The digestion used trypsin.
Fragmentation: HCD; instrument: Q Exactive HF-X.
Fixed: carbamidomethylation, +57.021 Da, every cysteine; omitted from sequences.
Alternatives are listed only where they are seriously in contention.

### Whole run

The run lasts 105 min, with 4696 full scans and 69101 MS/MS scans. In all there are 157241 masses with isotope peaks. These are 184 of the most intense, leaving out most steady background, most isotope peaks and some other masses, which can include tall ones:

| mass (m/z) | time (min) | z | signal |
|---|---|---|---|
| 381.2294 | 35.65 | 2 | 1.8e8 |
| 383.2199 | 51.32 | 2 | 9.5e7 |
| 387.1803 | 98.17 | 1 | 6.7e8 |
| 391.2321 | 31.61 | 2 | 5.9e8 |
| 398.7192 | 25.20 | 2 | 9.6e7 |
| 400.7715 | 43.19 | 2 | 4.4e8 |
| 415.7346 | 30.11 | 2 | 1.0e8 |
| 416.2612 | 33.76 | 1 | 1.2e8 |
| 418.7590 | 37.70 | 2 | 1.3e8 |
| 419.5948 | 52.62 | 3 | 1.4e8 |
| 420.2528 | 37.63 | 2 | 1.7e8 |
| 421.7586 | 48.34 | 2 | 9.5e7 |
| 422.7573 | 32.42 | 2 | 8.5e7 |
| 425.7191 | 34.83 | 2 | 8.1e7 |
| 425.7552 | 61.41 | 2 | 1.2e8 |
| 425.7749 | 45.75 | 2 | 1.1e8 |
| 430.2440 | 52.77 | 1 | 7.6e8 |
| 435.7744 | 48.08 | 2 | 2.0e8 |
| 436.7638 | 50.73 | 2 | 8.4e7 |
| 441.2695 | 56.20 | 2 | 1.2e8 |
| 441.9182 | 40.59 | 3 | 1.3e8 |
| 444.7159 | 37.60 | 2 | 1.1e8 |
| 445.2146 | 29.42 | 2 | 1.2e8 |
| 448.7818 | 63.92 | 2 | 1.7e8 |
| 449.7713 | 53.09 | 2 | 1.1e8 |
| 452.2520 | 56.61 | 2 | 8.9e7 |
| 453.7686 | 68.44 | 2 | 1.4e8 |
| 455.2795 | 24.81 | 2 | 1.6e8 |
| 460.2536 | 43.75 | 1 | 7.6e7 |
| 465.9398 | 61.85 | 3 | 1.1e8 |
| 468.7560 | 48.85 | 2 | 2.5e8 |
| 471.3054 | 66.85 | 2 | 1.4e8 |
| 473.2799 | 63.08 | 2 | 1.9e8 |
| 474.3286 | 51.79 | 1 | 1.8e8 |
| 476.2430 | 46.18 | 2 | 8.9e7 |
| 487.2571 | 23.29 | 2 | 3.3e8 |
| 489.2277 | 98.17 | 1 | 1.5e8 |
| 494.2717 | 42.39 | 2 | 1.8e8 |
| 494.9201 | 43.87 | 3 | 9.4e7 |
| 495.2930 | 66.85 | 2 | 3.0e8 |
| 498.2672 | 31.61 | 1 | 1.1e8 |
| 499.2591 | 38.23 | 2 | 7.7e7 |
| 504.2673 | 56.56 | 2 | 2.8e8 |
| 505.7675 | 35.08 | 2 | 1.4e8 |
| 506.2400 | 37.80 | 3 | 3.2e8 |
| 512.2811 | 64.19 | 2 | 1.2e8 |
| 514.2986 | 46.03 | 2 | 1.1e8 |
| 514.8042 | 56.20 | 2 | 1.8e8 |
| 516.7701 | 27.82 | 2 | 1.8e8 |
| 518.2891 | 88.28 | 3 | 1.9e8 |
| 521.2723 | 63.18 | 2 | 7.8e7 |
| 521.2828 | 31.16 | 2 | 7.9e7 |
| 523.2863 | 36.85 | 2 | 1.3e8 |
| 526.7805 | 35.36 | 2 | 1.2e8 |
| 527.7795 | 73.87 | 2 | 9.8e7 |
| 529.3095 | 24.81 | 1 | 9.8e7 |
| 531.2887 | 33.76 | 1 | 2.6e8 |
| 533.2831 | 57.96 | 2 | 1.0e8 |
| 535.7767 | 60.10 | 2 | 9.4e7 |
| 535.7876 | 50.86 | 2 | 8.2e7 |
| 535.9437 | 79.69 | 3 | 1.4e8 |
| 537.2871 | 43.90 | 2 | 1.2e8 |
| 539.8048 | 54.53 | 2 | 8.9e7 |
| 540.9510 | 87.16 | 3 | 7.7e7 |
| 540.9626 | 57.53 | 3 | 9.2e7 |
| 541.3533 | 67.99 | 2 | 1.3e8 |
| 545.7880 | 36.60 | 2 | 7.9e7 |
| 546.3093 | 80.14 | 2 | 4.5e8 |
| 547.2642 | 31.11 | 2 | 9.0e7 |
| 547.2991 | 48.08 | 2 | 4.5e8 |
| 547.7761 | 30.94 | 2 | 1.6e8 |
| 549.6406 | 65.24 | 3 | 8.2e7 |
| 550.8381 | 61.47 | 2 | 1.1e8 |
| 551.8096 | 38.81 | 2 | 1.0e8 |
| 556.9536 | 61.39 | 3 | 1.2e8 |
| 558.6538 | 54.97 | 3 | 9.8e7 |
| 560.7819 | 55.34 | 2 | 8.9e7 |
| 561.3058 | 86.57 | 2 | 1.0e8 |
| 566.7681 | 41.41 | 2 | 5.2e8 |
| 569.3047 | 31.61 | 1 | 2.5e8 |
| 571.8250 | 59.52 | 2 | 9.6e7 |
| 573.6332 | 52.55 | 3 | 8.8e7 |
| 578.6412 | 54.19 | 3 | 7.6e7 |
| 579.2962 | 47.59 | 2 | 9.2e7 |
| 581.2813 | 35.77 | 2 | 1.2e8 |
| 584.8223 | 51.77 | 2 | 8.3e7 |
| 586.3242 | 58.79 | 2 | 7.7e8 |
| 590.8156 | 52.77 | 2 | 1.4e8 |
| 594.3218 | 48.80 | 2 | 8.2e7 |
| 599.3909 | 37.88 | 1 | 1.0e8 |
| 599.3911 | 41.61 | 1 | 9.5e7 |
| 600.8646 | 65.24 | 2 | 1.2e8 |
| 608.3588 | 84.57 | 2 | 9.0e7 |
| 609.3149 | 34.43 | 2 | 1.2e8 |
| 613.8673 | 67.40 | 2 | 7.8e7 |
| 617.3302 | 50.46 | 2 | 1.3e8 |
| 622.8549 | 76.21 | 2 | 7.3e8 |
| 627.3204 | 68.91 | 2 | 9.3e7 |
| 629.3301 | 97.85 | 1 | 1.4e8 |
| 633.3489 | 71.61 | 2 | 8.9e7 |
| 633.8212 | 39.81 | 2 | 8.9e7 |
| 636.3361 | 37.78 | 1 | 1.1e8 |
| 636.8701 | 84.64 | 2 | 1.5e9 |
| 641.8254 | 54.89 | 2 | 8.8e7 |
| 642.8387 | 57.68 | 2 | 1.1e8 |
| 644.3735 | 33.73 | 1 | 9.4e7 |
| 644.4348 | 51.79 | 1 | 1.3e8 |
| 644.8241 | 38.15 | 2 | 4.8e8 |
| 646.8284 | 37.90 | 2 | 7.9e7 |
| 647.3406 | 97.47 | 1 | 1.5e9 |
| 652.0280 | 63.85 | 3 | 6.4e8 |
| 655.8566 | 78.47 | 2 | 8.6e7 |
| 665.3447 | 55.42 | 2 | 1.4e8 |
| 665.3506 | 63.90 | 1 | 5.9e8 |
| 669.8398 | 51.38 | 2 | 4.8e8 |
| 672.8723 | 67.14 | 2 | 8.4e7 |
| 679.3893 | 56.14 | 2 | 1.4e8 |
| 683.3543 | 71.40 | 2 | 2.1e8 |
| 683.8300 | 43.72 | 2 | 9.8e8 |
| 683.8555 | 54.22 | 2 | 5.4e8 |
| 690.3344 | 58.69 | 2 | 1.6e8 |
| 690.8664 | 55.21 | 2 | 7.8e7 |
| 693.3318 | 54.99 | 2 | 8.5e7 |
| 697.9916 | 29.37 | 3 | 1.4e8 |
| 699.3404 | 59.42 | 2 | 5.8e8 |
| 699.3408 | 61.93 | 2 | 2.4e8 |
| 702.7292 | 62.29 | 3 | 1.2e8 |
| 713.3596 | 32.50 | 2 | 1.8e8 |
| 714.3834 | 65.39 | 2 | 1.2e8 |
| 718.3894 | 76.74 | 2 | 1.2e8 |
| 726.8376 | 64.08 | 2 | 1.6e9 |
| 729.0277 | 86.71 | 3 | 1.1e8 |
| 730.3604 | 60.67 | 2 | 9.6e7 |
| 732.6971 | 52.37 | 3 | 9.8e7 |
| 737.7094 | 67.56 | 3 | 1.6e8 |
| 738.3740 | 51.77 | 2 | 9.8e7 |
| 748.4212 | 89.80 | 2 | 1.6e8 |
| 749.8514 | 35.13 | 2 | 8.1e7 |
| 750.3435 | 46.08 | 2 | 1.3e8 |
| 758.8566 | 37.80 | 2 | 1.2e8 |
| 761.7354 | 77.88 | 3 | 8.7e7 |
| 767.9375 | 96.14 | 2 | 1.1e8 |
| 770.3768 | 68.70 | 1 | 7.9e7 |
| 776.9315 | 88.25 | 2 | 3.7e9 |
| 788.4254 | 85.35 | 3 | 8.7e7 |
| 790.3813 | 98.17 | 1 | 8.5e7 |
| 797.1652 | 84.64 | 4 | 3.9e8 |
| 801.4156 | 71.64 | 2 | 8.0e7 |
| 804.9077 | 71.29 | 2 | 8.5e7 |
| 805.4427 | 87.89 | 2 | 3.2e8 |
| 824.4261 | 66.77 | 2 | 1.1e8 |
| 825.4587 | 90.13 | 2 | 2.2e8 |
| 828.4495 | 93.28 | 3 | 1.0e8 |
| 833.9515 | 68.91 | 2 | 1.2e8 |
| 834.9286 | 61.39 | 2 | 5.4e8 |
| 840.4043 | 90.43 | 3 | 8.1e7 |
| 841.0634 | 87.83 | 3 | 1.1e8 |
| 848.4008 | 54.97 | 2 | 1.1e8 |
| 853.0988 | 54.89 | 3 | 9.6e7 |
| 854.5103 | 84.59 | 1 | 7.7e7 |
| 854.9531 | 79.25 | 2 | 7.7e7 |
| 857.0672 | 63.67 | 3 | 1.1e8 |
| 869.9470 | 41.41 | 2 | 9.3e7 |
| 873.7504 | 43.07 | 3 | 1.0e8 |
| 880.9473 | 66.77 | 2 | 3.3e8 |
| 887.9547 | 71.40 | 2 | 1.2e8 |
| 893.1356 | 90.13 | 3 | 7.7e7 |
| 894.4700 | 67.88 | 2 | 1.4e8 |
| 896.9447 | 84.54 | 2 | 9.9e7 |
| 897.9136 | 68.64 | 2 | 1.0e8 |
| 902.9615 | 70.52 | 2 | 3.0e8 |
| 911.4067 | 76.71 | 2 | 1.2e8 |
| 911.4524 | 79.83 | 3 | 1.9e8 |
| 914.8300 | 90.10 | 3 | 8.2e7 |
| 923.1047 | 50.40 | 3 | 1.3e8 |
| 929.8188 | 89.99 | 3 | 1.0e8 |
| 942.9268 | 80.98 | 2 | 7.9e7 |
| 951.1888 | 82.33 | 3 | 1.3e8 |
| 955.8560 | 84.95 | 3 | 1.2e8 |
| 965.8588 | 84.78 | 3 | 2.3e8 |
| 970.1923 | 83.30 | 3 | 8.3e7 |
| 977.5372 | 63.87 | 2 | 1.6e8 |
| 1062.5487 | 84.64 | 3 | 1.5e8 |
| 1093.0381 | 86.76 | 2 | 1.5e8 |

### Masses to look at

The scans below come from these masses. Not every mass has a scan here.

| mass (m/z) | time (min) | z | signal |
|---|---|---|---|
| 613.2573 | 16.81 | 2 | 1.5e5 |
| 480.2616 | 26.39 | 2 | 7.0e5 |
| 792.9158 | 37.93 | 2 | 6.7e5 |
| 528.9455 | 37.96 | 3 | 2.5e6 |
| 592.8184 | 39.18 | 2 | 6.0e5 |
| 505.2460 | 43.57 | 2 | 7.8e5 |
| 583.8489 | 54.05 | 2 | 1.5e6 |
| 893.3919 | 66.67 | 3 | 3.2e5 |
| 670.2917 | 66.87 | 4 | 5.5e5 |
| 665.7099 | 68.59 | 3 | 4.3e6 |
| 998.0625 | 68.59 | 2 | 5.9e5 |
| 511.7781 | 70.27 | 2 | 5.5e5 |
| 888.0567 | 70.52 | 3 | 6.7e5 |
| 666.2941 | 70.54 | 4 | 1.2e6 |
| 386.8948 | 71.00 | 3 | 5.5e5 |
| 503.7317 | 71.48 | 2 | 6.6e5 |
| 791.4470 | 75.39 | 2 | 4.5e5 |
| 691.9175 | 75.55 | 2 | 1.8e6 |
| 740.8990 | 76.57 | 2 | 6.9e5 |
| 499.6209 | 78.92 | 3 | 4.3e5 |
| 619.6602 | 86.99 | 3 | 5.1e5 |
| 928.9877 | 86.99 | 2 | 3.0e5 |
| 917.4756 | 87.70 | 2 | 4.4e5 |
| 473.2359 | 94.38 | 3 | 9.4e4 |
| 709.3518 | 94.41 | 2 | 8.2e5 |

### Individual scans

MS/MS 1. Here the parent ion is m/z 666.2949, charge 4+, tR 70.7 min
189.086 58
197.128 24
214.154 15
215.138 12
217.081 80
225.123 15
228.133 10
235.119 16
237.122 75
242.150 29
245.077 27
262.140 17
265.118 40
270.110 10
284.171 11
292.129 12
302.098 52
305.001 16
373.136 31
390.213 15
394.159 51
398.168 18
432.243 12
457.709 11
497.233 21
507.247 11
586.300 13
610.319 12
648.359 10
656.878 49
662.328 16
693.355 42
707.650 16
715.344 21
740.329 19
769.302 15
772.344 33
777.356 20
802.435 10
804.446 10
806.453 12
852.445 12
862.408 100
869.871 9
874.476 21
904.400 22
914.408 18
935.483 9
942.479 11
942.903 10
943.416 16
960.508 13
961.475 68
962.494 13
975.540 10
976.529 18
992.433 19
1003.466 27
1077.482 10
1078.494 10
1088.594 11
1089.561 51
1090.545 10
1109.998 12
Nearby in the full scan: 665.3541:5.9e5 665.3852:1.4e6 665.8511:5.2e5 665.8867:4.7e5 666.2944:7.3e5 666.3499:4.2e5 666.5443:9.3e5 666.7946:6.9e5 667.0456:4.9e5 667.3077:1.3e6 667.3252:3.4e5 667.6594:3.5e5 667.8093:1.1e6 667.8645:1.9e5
Call: SEMPPHVFSICDNAYHDMLQDR
Match confidence: 90%
Assignments: 662.328 = y5; 777.356 = y6; 914.408 = y7; 457.709 = y7^2; 1077.482 = y8; 769.302 = y12^2; 942.903 = y15^2; 992.433 = y16^2; 707.650 = y17^3; 772.344 = y19^3; 217.081 = b2; 943.416 = b16^2; 189.086 = a2; 1078.494 = y8 M+1

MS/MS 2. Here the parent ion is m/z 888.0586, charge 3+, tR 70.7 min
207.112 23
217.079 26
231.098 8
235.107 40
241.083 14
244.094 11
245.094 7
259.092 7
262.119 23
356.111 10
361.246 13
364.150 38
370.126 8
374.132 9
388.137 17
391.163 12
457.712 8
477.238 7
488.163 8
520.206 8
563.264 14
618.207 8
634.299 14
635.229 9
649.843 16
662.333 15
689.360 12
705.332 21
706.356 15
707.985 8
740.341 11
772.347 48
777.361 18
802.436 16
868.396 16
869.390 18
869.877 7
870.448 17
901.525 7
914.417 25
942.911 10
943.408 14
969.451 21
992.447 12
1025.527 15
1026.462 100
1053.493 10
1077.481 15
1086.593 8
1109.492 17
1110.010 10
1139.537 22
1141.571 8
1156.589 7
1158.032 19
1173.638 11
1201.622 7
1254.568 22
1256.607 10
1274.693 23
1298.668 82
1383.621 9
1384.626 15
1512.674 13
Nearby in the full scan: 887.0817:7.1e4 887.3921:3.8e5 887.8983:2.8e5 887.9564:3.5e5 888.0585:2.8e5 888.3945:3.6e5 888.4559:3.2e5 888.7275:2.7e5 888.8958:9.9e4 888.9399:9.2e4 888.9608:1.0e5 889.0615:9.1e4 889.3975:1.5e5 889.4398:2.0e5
The same neutral mass as scan 1, in a different charge state and at about the same time. Recurring here: scan 1's y5, y6, y7, y7^2, y8, y15^2, y16^2 and y19^3.
Call: SEMPPHVFSICDNAYHDMLQDR
Match confidence: 90%
Assignments: 662.333 = y5; 777.361 = y6; 914.417 = y7; 457.712 = y7^2; 1077.481 = y8; 942.911 = y15^2; 992.447 = y16^2; 1109.492 = y18^2; 1158.032 = y19^2; 772.347 = y19^3; 217.079 = b2; 563.264 = b10^2; 943.408 = b16^2
Further peaks fit a co-eluting peptide: AYELPDGQVITIGNER/2 at m/z 887.95, with 235.107 = b2; 364.150 = b3; 477.238 = b4; 689.360 = y6; 1086.593 = y10; 1201.622 = y11; 1298.668 = y12

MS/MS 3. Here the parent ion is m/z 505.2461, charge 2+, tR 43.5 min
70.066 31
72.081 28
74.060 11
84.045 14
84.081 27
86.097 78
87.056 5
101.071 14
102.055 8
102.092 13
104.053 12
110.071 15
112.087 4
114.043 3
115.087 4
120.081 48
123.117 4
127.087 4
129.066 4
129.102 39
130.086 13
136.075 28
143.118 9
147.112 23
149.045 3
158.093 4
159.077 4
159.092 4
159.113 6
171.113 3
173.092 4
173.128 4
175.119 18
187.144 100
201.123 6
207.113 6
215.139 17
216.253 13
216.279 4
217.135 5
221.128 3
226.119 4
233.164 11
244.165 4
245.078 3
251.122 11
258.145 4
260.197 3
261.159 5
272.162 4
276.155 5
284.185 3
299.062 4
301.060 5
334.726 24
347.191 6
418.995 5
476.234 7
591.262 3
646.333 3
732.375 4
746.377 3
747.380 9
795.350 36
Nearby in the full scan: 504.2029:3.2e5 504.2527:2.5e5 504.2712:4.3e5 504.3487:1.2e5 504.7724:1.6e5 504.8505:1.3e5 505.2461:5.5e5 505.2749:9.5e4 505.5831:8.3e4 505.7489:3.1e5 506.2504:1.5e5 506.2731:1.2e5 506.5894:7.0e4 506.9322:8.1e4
Call: TLGFDEAEK
Match confidence: 99%
Assignments: 147.112 = y1; 276.155 = y2; 347.191 = y3; 476.234 = y4; 591.262 = y5; 795.350 = y7; 215.139 = b2; 272.162 = b3; 129.102 = y1-H2O; 130.086 = y1-NH3; 258.145 = y2-H2O; 74.060 = a1; 187.144 = a2; 244.165 = a3; 143.118 = int(LG-CO); 171.113 = int(LG); 245.078 = int(DE); 84.045 = E-H2O immonium; 84.081 = K-NH3 immonium; 86.097 = L/I immonium; 102.055 = E immonium; 120.081 = F immonium

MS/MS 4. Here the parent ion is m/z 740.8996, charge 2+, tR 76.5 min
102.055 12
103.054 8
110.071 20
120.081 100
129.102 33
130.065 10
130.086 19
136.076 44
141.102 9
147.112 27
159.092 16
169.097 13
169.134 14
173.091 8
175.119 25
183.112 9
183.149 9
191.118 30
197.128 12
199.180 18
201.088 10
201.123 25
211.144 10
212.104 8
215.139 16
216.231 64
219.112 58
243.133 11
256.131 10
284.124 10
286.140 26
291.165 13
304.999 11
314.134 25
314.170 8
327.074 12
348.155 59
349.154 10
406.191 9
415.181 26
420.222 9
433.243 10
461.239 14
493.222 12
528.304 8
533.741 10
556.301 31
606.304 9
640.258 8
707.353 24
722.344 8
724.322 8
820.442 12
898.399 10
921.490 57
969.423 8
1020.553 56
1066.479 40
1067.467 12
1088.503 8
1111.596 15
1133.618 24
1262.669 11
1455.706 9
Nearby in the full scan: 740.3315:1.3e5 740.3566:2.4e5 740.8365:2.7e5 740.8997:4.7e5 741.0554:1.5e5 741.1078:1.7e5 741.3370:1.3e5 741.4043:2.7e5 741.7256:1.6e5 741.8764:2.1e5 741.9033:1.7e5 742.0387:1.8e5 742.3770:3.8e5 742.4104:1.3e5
Call: FAEIVTLTLSDGSK
Match confidence: 99%
Assignments: 147.112 = y1; 291.165 = y3; 406.191 = y4; 493.222 = y5; 606.304 = y6; 707.353 = y7; 820.442 = y8; 921.490 = y9; 1020.553 = y10; 1262.669 = y12; 219.112 = b2; 348.155 = b3; 461.239 = b4; 129.102 = y1-H2O; 130.086 = y1-NH3; 191.118 = a2; 433.243 = a4; 173.091 = int(AE-CO); 183.112 = int(VT-H2O); 197.128 = int(TL-H2O); 201.088 = int(AE); 201.123 = int(VT); 215.139 = int(TL); 243.133 = int(EI); 314.170 = int(AEI); 102.055 = E immonium; 120.081 = F immonium

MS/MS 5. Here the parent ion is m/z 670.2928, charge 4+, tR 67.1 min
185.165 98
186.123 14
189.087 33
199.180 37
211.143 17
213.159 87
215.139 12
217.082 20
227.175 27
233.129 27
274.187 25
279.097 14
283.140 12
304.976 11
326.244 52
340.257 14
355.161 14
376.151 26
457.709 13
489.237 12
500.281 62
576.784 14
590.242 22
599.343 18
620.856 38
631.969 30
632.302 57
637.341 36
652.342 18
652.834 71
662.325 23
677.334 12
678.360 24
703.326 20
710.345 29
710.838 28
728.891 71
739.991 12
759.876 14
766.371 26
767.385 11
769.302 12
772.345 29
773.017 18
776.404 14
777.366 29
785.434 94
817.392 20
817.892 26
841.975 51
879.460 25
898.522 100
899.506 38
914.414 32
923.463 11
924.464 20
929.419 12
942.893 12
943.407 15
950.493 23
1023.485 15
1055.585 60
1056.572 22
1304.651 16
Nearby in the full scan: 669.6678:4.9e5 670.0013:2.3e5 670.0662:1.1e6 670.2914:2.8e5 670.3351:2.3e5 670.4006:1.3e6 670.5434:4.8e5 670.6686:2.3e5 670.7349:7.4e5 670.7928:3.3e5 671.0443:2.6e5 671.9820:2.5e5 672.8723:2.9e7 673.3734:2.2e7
Relative to scan 2, this peptide measures about 15.99 Da heavier. Shared peaks include that scan's b2, y5, y6, y7, y7^2, y15^2 and y19^3.
Call: SEM(+15.99)PPHVFSICDNAYHDMLQDR
Match confidence: 85%
Assignments: 662.325 = y5; 777.366 = y6; 914.414 = y7; 457.709 = y7^2; 769.302 = y12^2; 942.893 = y15^2; 739.991 = y18^3; 772.345 = y19^3; 217.082 = b2; 189.087 = a2

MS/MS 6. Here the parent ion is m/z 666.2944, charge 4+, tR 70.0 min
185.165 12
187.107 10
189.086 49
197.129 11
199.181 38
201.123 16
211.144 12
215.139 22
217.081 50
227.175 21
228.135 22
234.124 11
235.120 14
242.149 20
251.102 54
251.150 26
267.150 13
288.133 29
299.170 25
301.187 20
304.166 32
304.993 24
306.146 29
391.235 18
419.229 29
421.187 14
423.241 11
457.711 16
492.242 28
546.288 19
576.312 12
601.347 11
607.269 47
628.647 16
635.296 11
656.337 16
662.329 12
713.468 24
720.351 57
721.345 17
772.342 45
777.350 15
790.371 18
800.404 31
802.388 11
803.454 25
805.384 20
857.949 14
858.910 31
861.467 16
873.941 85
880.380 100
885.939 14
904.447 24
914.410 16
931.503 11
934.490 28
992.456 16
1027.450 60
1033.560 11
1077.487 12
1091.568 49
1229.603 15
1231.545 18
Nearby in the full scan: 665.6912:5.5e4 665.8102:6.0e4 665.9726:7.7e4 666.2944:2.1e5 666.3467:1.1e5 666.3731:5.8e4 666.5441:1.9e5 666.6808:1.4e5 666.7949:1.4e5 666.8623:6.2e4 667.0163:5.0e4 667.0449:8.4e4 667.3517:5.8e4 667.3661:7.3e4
The same precursor as scan 1. Shared peaks include scan 1's b2, y5, y6, y7, y7^2, y8, y16^2 and y19^3.
Call: SEMPPHVFSICDNAYHDMLQDR
Match confidence: 90%
Assignments: 662.329 = y5; 777.350 = y6; 914.410 = y7; 457.711 = y7^2; 1077.487 = y8; 992.456 = y16^2; 772.342 = y19^3; 217.081 = b2; 189.086 = a2

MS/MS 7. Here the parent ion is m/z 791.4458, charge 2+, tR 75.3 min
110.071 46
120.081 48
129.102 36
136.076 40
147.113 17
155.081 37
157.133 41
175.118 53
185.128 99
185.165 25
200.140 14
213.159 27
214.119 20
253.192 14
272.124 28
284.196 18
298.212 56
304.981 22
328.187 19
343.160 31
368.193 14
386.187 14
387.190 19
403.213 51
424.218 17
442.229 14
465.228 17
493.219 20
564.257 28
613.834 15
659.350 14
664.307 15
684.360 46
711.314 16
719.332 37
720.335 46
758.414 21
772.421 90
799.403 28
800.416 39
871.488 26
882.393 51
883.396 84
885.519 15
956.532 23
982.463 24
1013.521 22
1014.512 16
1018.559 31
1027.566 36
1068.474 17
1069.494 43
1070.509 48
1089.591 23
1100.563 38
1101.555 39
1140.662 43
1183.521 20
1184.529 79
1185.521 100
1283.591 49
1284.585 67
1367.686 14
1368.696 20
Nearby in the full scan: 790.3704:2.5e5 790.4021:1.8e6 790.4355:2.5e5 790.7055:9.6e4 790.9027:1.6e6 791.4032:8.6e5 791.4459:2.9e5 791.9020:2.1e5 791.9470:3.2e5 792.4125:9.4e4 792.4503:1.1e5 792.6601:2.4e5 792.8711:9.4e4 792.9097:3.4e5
Call: EAAAVLAAIPLETGQK
Match confidence: 90%
Assignments: 147.113 = y1; 772.421 = y7; 956.532 = y9; 1027.566 = y10; 1140.662 = y11; 272.124 = b3; 343.160 = b4; 442.229 = b5; 129.102 = y1-H2O; 424.218 = b5-H2O

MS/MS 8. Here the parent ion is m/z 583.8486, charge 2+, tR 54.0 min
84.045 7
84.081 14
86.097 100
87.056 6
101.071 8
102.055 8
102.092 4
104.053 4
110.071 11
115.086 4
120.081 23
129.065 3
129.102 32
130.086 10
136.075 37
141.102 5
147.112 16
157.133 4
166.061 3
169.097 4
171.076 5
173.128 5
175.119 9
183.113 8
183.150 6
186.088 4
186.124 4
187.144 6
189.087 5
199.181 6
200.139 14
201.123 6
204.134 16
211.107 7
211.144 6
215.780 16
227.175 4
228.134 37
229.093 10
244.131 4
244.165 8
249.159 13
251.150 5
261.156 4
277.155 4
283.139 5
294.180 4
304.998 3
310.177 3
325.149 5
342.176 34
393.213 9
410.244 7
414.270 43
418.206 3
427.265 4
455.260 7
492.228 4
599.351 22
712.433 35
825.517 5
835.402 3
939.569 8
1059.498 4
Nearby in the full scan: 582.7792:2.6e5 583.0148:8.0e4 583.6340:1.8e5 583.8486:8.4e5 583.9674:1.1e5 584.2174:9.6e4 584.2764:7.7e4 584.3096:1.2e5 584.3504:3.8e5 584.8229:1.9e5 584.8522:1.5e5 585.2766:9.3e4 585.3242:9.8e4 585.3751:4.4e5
Call: INNIIGQPIGK
Match confidence: 99%
Assignments: 147.112 = y1; 204.134 = y2; 414.270 = y4; 599.351 = y6; 712.433 = y7; 825.517 = y8; 939.569 = y9; 228.134 = b2; 342.176 = b3; 455.260 = b4; 129.102 = y1-H2O; 130.086 = y1-NH3; 186.124 = y2-H2O; 211.107 = b2-NH3; 325.149 = b3-NH3; 200.139 = a2; 427.265 = a4; 183.150 = int(PI-CO); 186.088 = int(GQ); 199.181 = int(II-CO); 211.144 = int(PI); 227.175 = int(II); 229.093 = int(NN); 283.139 = int(GQP); 84.045 = Q-NH3 immonium; 84.081 = K-NH3 immonium; 86.097 = L/I immonium; 87.056 = N immonium; 101.071 = Q immonium

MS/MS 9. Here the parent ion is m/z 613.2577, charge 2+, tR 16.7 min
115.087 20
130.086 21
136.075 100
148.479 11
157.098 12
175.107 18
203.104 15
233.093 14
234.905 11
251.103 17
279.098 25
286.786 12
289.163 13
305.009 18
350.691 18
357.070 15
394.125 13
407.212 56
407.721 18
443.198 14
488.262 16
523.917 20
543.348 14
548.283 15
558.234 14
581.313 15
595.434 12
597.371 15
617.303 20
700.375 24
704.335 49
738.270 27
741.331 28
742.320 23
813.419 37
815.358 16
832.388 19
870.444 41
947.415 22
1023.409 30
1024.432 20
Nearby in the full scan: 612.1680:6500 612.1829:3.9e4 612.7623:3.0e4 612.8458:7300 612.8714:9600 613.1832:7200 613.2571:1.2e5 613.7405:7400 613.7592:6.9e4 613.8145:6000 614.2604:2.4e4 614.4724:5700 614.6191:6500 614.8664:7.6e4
Call: YDDQSEQNAR
Match confidence: 99%
Assignments: 488.262 = y4; 617.303 = y5; 704.335 = y6; 832.388 = y7; 947.415 = y8; 279.098 = b2; 394.125 = b3; 738.270 = b6; 815.358 = y7-NH3; 251.103 = a2; 136.075 = Y immonium

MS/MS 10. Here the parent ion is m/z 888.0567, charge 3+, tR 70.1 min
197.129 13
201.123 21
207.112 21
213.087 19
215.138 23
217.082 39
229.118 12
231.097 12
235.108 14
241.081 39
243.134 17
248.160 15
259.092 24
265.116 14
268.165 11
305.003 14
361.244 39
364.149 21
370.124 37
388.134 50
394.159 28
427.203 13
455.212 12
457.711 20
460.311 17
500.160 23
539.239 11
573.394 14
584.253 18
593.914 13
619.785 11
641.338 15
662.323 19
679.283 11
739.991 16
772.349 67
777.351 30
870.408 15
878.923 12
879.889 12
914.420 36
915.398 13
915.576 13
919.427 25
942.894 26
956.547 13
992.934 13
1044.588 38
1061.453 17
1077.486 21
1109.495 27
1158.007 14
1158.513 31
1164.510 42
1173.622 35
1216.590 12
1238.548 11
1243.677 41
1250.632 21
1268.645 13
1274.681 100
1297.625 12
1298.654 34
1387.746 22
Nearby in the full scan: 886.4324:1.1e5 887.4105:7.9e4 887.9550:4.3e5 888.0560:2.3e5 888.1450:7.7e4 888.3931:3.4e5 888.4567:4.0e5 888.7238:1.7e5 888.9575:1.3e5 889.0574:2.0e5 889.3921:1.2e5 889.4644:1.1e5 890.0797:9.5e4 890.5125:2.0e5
Same neutral mass as scan 6, at another charge and at about the same time. Shared peaks include that scan's b2, y5, y6, y7, y7^2, y8 and y19^3.
Call: SEMPPHVFSICDNAYHDMLQDR
Match confidence: 90%
Assignments: 662.323 = y5; 777.351 = y6; 914.420 = y7; 457.711 = y7^2; 1077.486 = y8; 539.239 = y8^2; 942.894 = y15^2; 1109.495 = y18^2; 1158.007 = y19^2; 772.349 = y19^3; 217.082 = b2; 679.283 = b6; 1158.513 = y19^2 M+1

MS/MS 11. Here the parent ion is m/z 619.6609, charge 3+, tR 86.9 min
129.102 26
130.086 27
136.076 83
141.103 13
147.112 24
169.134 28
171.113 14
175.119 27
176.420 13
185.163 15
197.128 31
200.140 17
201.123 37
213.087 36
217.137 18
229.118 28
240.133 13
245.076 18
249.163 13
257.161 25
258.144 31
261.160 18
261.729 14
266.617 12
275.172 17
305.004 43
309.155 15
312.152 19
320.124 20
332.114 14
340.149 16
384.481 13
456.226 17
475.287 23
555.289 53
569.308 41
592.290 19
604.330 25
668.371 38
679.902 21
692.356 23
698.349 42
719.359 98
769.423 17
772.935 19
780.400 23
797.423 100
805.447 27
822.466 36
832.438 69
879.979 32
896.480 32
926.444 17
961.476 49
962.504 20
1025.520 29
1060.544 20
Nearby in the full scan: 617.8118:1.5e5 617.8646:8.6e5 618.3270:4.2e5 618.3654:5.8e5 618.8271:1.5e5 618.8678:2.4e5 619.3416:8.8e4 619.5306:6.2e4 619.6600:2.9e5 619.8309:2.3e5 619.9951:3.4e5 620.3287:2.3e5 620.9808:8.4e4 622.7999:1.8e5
Call: VPPNFIEVEIDESLQK
Match confidence: 99%
Assignments: 147.112 = y1; 275.172 = y2; 475.287 = y4; 604.330 = y5; 719.359 = y6; 832.438 = y7; 961.476 = y8; 1060.544 = y9; 197.128 = b2; 555.289 = b5; 668.371 = b6; 797.423 = b7; 896.480 = b8; 1025.520 = b9; 129.102 = y1-H2O; 130.086 = y1-NH3; 257.161 = y2-H2O; 258.144 = y2-NH3; 780.400 = b7-NH3; 169.134 = a2; 769.423 = a7; 201.123 = int(SL); 229.118 = int(EV); 245.076 = int(DE); 261.160 = int(FI); 309.155 = int(PPN); 456.226 = int(PPNF); 569.308 = int(PPNFI); 698.349 = int(PPNFIE)

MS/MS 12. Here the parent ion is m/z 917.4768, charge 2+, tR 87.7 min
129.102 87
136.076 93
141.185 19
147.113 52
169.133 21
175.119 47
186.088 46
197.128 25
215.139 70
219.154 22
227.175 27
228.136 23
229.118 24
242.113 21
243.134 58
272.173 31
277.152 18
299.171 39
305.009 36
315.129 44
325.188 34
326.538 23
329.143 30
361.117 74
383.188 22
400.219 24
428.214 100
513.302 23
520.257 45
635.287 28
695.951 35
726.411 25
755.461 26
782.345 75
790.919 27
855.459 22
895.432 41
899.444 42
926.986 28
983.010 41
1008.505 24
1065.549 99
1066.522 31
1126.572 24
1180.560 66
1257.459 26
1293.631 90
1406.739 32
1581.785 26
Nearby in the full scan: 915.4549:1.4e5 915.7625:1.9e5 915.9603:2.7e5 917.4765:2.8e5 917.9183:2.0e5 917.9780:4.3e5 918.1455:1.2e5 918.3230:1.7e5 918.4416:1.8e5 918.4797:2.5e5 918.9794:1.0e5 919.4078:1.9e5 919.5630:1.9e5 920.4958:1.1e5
Call: IEGQILDGLIFDNCVK
Match confidence: 99%
Assignments: 147.113 = y1; 520.257 = y4; 635.287 = y5; 782.345 = y6; 895.432 = y7; 1008.505 = y8; 1065.549 = y9; 1180.560 = y10; 1293.631 = y11; 1406.739 = y12; 243.134 = b2; 428.214 = b4; 129.102 = y1-H2O; 215.139 = a2; 400.219 = a4; 299.171 = int(GQI); 315.129 = int(EGQ)

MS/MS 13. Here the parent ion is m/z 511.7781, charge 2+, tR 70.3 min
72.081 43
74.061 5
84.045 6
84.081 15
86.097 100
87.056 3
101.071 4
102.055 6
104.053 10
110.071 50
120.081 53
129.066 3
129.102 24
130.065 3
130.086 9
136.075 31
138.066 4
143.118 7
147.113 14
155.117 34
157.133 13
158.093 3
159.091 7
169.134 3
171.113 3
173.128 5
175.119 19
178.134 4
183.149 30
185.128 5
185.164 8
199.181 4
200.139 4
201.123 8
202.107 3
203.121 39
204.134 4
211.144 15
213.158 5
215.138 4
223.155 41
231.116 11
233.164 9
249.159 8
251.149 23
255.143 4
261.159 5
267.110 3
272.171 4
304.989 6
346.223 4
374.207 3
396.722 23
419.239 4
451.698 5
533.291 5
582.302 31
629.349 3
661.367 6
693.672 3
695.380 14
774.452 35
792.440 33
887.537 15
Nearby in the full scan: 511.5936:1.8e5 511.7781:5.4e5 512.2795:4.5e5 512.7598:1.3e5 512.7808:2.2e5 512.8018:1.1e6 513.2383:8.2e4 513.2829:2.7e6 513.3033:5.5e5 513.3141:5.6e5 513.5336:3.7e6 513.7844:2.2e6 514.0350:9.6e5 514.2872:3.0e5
Call: VMPLYFPR
Match confidence: 99%
Assignments: 175.119 = y1; 272.171 = y2; 419.239 = y3; 582.302 = y4; 695.380 = y5; 792.440 = y6; 396.722 = y6^2; 231.116 = b2; 158.093 = y1-NH3; 255.143 = y2-NH3; 203.121 = a2; 183.149 = int(PL-CO); 211.144 = int(PL); 374.207 = int(PLY); 72.081 = V immonium; 86.097 = L/I immonium; 104.053 = M immonium; 120.081 = F immonium; 136.075 = Y immonium

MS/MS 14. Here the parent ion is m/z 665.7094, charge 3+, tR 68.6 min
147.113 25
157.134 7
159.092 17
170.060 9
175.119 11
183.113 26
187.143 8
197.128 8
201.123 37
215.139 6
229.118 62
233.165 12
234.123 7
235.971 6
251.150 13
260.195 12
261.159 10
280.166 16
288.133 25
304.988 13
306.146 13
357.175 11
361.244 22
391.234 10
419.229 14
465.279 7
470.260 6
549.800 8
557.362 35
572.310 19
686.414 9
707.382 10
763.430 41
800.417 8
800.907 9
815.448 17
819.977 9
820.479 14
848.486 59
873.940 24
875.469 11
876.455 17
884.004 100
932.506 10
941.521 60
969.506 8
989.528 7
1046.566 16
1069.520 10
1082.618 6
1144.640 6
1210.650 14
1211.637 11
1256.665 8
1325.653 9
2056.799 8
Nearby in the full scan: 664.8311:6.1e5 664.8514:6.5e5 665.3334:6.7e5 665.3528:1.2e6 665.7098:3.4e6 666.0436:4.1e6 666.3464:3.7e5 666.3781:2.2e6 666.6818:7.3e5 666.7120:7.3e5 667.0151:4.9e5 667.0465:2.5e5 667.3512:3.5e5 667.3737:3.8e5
Call: LDAGLLRPGSTVEEPVTIK
Match confidence: 99%
Assignments: 147.113 = y1; 260.195 = y2; 361.244 = y3; 557.362 = y5; 686.414 = y6; 815.448 = y7; 1256.665 = y12; 763.430 = y14^2; 819.977 = y15^2; 848.486 = y16^2; 884.004 = y17^2; 941.521 = y18^2; 229.118 = b2; 357.175 = b4; 470.260 = b5; 932.506 = y18-H2O^2; 201.123 = a2; 187.143 = int(TI-CO); 197.128 = int(PV); 215.139 = int(TI); 820.479 = y15^2 M+1

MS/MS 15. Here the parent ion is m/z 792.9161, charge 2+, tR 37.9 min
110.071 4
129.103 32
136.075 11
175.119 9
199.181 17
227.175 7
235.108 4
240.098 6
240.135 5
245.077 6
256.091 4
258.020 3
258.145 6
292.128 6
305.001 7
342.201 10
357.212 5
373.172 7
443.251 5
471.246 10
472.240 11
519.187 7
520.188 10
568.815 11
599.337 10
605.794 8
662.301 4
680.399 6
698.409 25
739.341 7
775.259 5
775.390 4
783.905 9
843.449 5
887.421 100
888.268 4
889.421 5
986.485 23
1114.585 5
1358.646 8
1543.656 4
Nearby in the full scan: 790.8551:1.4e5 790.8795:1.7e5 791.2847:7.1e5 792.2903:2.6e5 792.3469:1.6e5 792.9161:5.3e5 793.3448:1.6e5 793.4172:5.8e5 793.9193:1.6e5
Call: IIDEKVPQATEGER
Match confidence: 98%
Assignments: 175.119 = y1; 662.301 = y6; 887.421 = y8; 986.485 = y9; 1114.585 = y10; 1358.646 = y12; 227.175 = b2; 342.201 = b3; 471.246 = b4; 599.337 = b5; 698.409 = b6; 680.399 = b6-H2O; 199.181 = a2; 443.251 = a4; 783.905 = prec-H2O^2; 240.135 = int(EK-H2O); 245.077 = int(DE); 258.145 = int(EK); 357.212 = int(EKV); 373.172 = int(DEK); 472.240 = int(DEKV)

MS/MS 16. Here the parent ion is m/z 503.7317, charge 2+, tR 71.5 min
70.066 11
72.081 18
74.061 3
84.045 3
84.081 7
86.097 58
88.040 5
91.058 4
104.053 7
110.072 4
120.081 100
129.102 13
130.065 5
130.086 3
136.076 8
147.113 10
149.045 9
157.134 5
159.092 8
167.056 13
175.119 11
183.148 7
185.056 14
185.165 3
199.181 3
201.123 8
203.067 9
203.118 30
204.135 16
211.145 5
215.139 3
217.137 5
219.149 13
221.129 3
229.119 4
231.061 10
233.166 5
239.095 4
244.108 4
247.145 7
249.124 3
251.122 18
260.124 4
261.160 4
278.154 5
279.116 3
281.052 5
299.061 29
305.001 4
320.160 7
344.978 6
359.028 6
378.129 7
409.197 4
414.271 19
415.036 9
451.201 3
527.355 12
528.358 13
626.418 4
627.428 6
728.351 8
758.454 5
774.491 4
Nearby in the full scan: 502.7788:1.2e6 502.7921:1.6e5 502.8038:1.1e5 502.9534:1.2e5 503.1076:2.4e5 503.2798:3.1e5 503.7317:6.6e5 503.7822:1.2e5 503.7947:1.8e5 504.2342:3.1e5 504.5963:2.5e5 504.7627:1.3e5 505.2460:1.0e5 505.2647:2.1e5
Call: FMTFAMMK
Match confidence: 95%
Assignments: 147.113 = y1; 278.154 = y2; 409.197 = y3; 728.351 = y6; 279.116 = b2; 129.102 = y1-H2O; 130.086 = y1-NH3; 251.122 = a2; 320.160 = int(TFA); 451.201 = int(MTFA); 74.061 = T immonium; 84.081 = K-NH3 immonium; 104.053 = M immonium; 120.081 = F immonium

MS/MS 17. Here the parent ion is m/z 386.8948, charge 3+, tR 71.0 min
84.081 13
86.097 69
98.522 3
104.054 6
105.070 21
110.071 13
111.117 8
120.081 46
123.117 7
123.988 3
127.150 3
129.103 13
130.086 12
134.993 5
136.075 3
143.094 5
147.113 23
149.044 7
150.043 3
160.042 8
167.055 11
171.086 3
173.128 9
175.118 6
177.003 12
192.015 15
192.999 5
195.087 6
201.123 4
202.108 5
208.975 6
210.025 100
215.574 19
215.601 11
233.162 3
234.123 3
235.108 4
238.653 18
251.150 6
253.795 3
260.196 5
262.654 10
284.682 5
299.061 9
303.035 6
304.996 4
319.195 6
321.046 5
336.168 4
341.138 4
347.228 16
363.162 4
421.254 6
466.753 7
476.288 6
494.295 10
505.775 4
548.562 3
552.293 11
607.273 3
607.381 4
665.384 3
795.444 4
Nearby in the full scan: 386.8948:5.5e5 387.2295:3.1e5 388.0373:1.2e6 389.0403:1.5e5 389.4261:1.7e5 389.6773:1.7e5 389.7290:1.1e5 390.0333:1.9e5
Call: LLHGMLFSIK
Match confidence: 99%
Assignments: 147.113 = y1; 260.196 = y2; 347.228 = y3; 494.295 = y4; 607.381 = y5; 795.444 = y7; 466.753 = y8^2; 421.254 = b4; 552.293 = b5; 665.384 = b6; 129.103 = y1-H2O; 130.086 = y1-NH3; 476.288 = y4-H2O; 84.081 = K-NH3 immonium; 86.097 = L/I immonium; 104.054 = M immonium; 110.071 = H immonium; 120.081 = F immonium

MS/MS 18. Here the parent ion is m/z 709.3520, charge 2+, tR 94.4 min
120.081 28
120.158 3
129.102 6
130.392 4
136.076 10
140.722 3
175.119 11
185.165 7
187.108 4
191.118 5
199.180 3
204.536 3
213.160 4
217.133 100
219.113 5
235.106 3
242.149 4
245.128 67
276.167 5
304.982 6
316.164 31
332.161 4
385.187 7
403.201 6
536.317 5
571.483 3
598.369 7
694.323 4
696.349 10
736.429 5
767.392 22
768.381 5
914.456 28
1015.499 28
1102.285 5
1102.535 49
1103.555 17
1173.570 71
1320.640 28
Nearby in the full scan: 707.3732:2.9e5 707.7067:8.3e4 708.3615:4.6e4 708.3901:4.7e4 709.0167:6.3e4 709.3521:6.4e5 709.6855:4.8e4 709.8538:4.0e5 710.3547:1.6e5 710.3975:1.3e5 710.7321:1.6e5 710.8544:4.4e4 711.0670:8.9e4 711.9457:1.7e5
Call: PFASTFACFLTR
Match confidence: 99%
Assignments: 175.119 = y1; 276.167 = y2; 536.317 = y4; 696.349 = y5; 767.392 = y6; 914.456 = y7; 1015.499 = y8; 1102.535 = y9; 1173.570 = y10; 1320.640 = y11; 245.128 = b2; 316.164 = b3; 403.201 = b4; 385.187 = b4-H2O; 217.133 = a2; 191.118 = int(FA-CO); 219.113 = int(FA); 120.081 = F immonium

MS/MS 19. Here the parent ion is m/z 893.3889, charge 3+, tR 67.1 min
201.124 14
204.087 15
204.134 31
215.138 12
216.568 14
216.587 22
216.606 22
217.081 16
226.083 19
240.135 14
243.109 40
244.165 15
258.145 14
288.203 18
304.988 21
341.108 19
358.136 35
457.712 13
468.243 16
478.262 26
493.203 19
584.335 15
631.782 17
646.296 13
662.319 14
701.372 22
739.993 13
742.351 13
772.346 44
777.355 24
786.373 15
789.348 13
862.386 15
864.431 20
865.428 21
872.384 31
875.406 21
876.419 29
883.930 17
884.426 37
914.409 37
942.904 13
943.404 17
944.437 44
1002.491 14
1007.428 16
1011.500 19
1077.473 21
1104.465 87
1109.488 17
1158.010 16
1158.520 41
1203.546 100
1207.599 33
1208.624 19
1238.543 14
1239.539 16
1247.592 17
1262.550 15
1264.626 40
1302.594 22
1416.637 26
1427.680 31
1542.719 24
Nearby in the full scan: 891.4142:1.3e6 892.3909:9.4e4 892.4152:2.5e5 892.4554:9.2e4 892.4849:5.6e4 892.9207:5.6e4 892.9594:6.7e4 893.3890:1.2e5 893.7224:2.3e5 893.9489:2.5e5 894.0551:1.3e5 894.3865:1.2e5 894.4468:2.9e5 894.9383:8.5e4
The same neutral mass as scan 5, in a different charge state and at about the same time. The peaks in common include that scan's b2, y5, y6, y7, y7^2, y15^2 and y19^3.
Call: SEM(+15.99)PPHVFSICDNAYHDMLQDR
Match confidence: 90%
Assignments: 662.319 = y5; 777.355 = y6; 914.409 = y7; 457.712 = y7^2; 1077.473 = y8; 1262.550 = y10; 631.782 = y10^2; 942.904 = y15^2; 1109.488 = y18^2; 1158.010 = y19^2; 772.346 = y19^3; 217.081 = b2; 943.404 = y15^2 M+1; 1158.520 = y19^2 M+1

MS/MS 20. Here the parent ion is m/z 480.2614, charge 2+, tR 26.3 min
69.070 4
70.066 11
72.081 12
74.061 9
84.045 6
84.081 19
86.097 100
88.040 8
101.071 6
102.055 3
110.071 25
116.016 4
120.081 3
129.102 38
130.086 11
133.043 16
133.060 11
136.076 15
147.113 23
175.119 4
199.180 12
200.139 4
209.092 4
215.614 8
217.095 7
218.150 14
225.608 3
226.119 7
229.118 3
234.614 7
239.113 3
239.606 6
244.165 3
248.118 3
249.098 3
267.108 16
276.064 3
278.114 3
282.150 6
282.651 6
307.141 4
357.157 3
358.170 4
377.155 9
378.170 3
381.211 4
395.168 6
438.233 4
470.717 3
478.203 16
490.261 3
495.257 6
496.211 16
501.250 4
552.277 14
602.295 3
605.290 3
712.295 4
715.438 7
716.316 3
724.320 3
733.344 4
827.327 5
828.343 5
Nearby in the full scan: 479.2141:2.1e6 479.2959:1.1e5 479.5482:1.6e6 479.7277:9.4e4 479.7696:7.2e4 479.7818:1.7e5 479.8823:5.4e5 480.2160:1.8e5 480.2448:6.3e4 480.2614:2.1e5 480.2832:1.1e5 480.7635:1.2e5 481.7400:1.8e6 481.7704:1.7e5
Call: LLQDAASNK
Match confidence: 99%
Assignments: 147.113 = y1; 490.261 = y5; 605.290 = y6; 733.344 = y7; 129.102 = y1-H2O; 130.086 = y1-NH3; 716.316 = y7-NH3; 358.170 = y7-H2O^2; 199.180 = a2; 84.045 = Q-NH3 immonium; 84.081 = K-NH3 immonium; 86.097 = L/I immonium; 88.040 = D immonium; 101.071 = Q immonium

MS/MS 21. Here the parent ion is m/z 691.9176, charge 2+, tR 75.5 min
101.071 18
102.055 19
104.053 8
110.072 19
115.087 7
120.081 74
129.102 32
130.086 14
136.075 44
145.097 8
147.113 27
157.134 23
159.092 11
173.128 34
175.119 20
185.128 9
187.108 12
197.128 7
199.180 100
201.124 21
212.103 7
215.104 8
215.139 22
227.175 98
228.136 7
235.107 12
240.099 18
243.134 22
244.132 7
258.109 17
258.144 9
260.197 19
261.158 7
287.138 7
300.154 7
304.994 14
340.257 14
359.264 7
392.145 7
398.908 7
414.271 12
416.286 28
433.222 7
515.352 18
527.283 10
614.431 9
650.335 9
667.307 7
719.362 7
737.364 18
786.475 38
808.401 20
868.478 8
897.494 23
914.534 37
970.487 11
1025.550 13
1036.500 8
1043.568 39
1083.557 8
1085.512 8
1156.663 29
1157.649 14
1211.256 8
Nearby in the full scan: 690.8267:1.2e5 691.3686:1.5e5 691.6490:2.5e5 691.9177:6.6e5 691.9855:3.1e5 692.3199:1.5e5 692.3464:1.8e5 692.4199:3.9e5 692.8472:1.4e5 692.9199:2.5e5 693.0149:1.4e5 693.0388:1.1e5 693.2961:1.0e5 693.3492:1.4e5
Call: LLIEQGDVVGVLK
Match confidence: 99%
Assignments: 147.113 = y1; 260.197 = y2; 359.264 = y3; 416.286 = y4; 515.352 = y5; 614.431 = y6; 786.475 = y8; 914.534 = y9; 1043.568 = y10; 1156.663 = y11; 227.175 = b2; 340.257 = b3; 868.478 = b8; 129.102 = y1-H2O; 130.086 = y1-NH3; 897.494 = y9-NH3; 1025.550 = y10-H2O; 199.180 = a2; 187.108 = int(DV-CO); 215.104 = int(DV); 215.139 = int(IE-CO); 240.099 = int(EQ-H2O); 243.134 = int(IE); 258.109 = int(EQ); 101.071 = Q immonium; 102.055 = E immonium

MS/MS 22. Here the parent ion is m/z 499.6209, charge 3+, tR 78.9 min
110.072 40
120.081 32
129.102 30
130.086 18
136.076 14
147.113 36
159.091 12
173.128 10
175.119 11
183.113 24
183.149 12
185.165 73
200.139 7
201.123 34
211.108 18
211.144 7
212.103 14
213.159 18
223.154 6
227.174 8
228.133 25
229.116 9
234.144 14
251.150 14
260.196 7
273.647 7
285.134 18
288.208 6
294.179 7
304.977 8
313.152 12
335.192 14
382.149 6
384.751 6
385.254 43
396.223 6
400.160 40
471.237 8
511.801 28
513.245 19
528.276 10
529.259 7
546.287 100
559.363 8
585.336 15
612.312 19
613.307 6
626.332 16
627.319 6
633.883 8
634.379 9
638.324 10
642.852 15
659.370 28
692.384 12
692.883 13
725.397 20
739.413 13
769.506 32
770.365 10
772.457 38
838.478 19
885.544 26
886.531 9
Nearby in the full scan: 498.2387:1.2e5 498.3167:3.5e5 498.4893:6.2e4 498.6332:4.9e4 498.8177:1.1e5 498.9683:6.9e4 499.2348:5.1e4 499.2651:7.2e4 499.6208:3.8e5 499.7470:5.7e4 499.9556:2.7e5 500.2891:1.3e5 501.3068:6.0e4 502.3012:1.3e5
Call: not identified

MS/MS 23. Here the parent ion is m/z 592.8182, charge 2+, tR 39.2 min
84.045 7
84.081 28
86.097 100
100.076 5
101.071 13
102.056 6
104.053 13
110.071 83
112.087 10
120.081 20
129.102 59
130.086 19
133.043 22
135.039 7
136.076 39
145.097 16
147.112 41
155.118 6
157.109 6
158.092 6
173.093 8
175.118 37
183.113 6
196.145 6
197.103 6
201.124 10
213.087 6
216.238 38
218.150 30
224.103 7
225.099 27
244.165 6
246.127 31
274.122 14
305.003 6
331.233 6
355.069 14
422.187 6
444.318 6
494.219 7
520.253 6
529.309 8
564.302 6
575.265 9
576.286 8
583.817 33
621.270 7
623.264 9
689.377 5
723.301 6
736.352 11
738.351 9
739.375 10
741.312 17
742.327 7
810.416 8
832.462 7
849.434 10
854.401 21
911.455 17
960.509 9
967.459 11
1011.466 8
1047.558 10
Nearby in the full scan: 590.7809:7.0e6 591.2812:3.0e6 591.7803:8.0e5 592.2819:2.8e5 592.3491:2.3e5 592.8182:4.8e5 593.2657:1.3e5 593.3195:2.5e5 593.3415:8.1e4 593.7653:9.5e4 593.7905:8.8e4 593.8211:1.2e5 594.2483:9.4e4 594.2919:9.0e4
Call: HSQSVSDIIAK
Match confidence: 99%
Assignments: 147.112 = y1; 218.150 = y2; 331.233 = y3; 444.318 = y4; 832.462 = y8; 1047.558 = y10; 225.099 = b2; 741.312 = b7; 854.401 = b8; 129.102 = y1-H2O; 130.086 = y1-NH3; 201.124 = y2-NH3; 723.301 = b7-H2O; 197.103 = a2; 583.817 = prec-H2O^2; 84.045 = Q-NH3 immonium; 84.081 = K-NH3 immonium; 86.097 = L/I immonium; 101.071 = Q immonium; 110.071 = H immonium

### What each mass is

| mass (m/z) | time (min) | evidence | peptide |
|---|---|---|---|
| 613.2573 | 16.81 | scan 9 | YDDQSEQNAR |
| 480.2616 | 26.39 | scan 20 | LLQDAASNK |
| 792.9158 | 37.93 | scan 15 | IIDEKVPQATEGER |
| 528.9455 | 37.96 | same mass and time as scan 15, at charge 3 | IIDEKVPQATEGER |
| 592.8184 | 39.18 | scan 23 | HSQSVSDIIAK |
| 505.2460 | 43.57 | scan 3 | TLGFDEAEK |
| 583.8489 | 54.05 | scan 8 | INNIIGQPIGK |
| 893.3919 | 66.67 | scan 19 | SEM(+15.99)PPHVFSICDNAYHDMLQDR |
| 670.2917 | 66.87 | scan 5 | SEM(+15.99)PPHVFSICDNAYHDMLQDR |
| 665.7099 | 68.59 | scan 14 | LDAGLLRPGSTVEEPVTIK |
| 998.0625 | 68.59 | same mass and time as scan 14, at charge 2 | LDAGLLRPGSTVEEPVTIK |
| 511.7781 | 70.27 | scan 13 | VMPLYFPR |
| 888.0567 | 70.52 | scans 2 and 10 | SEMPPHVFSICDNAYHDMLQDR |
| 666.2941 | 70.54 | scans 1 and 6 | SEMPPHVFSICDNAYHDMLQDR |
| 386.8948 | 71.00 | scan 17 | LLHGMLFSIK |
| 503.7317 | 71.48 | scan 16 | FMTFAMMK |
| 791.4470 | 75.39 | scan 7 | EAAAVLAAIPLETGQK |
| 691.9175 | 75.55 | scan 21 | LLIEQGDVVGVLK |
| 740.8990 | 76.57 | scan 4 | FAEIVTLTLSDGSK |
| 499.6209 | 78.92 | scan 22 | unknown |
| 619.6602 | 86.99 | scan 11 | VPPNFIEVEIDESLQK |
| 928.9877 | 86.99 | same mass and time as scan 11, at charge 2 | VPPNFIEVEIDESLQK |
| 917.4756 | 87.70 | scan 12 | IEGQILDGLIFDNCVK |
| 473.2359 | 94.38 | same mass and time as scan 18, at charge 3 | PFASTFACFLTR |
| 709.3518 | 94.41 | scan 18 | PFASTFACFLTR |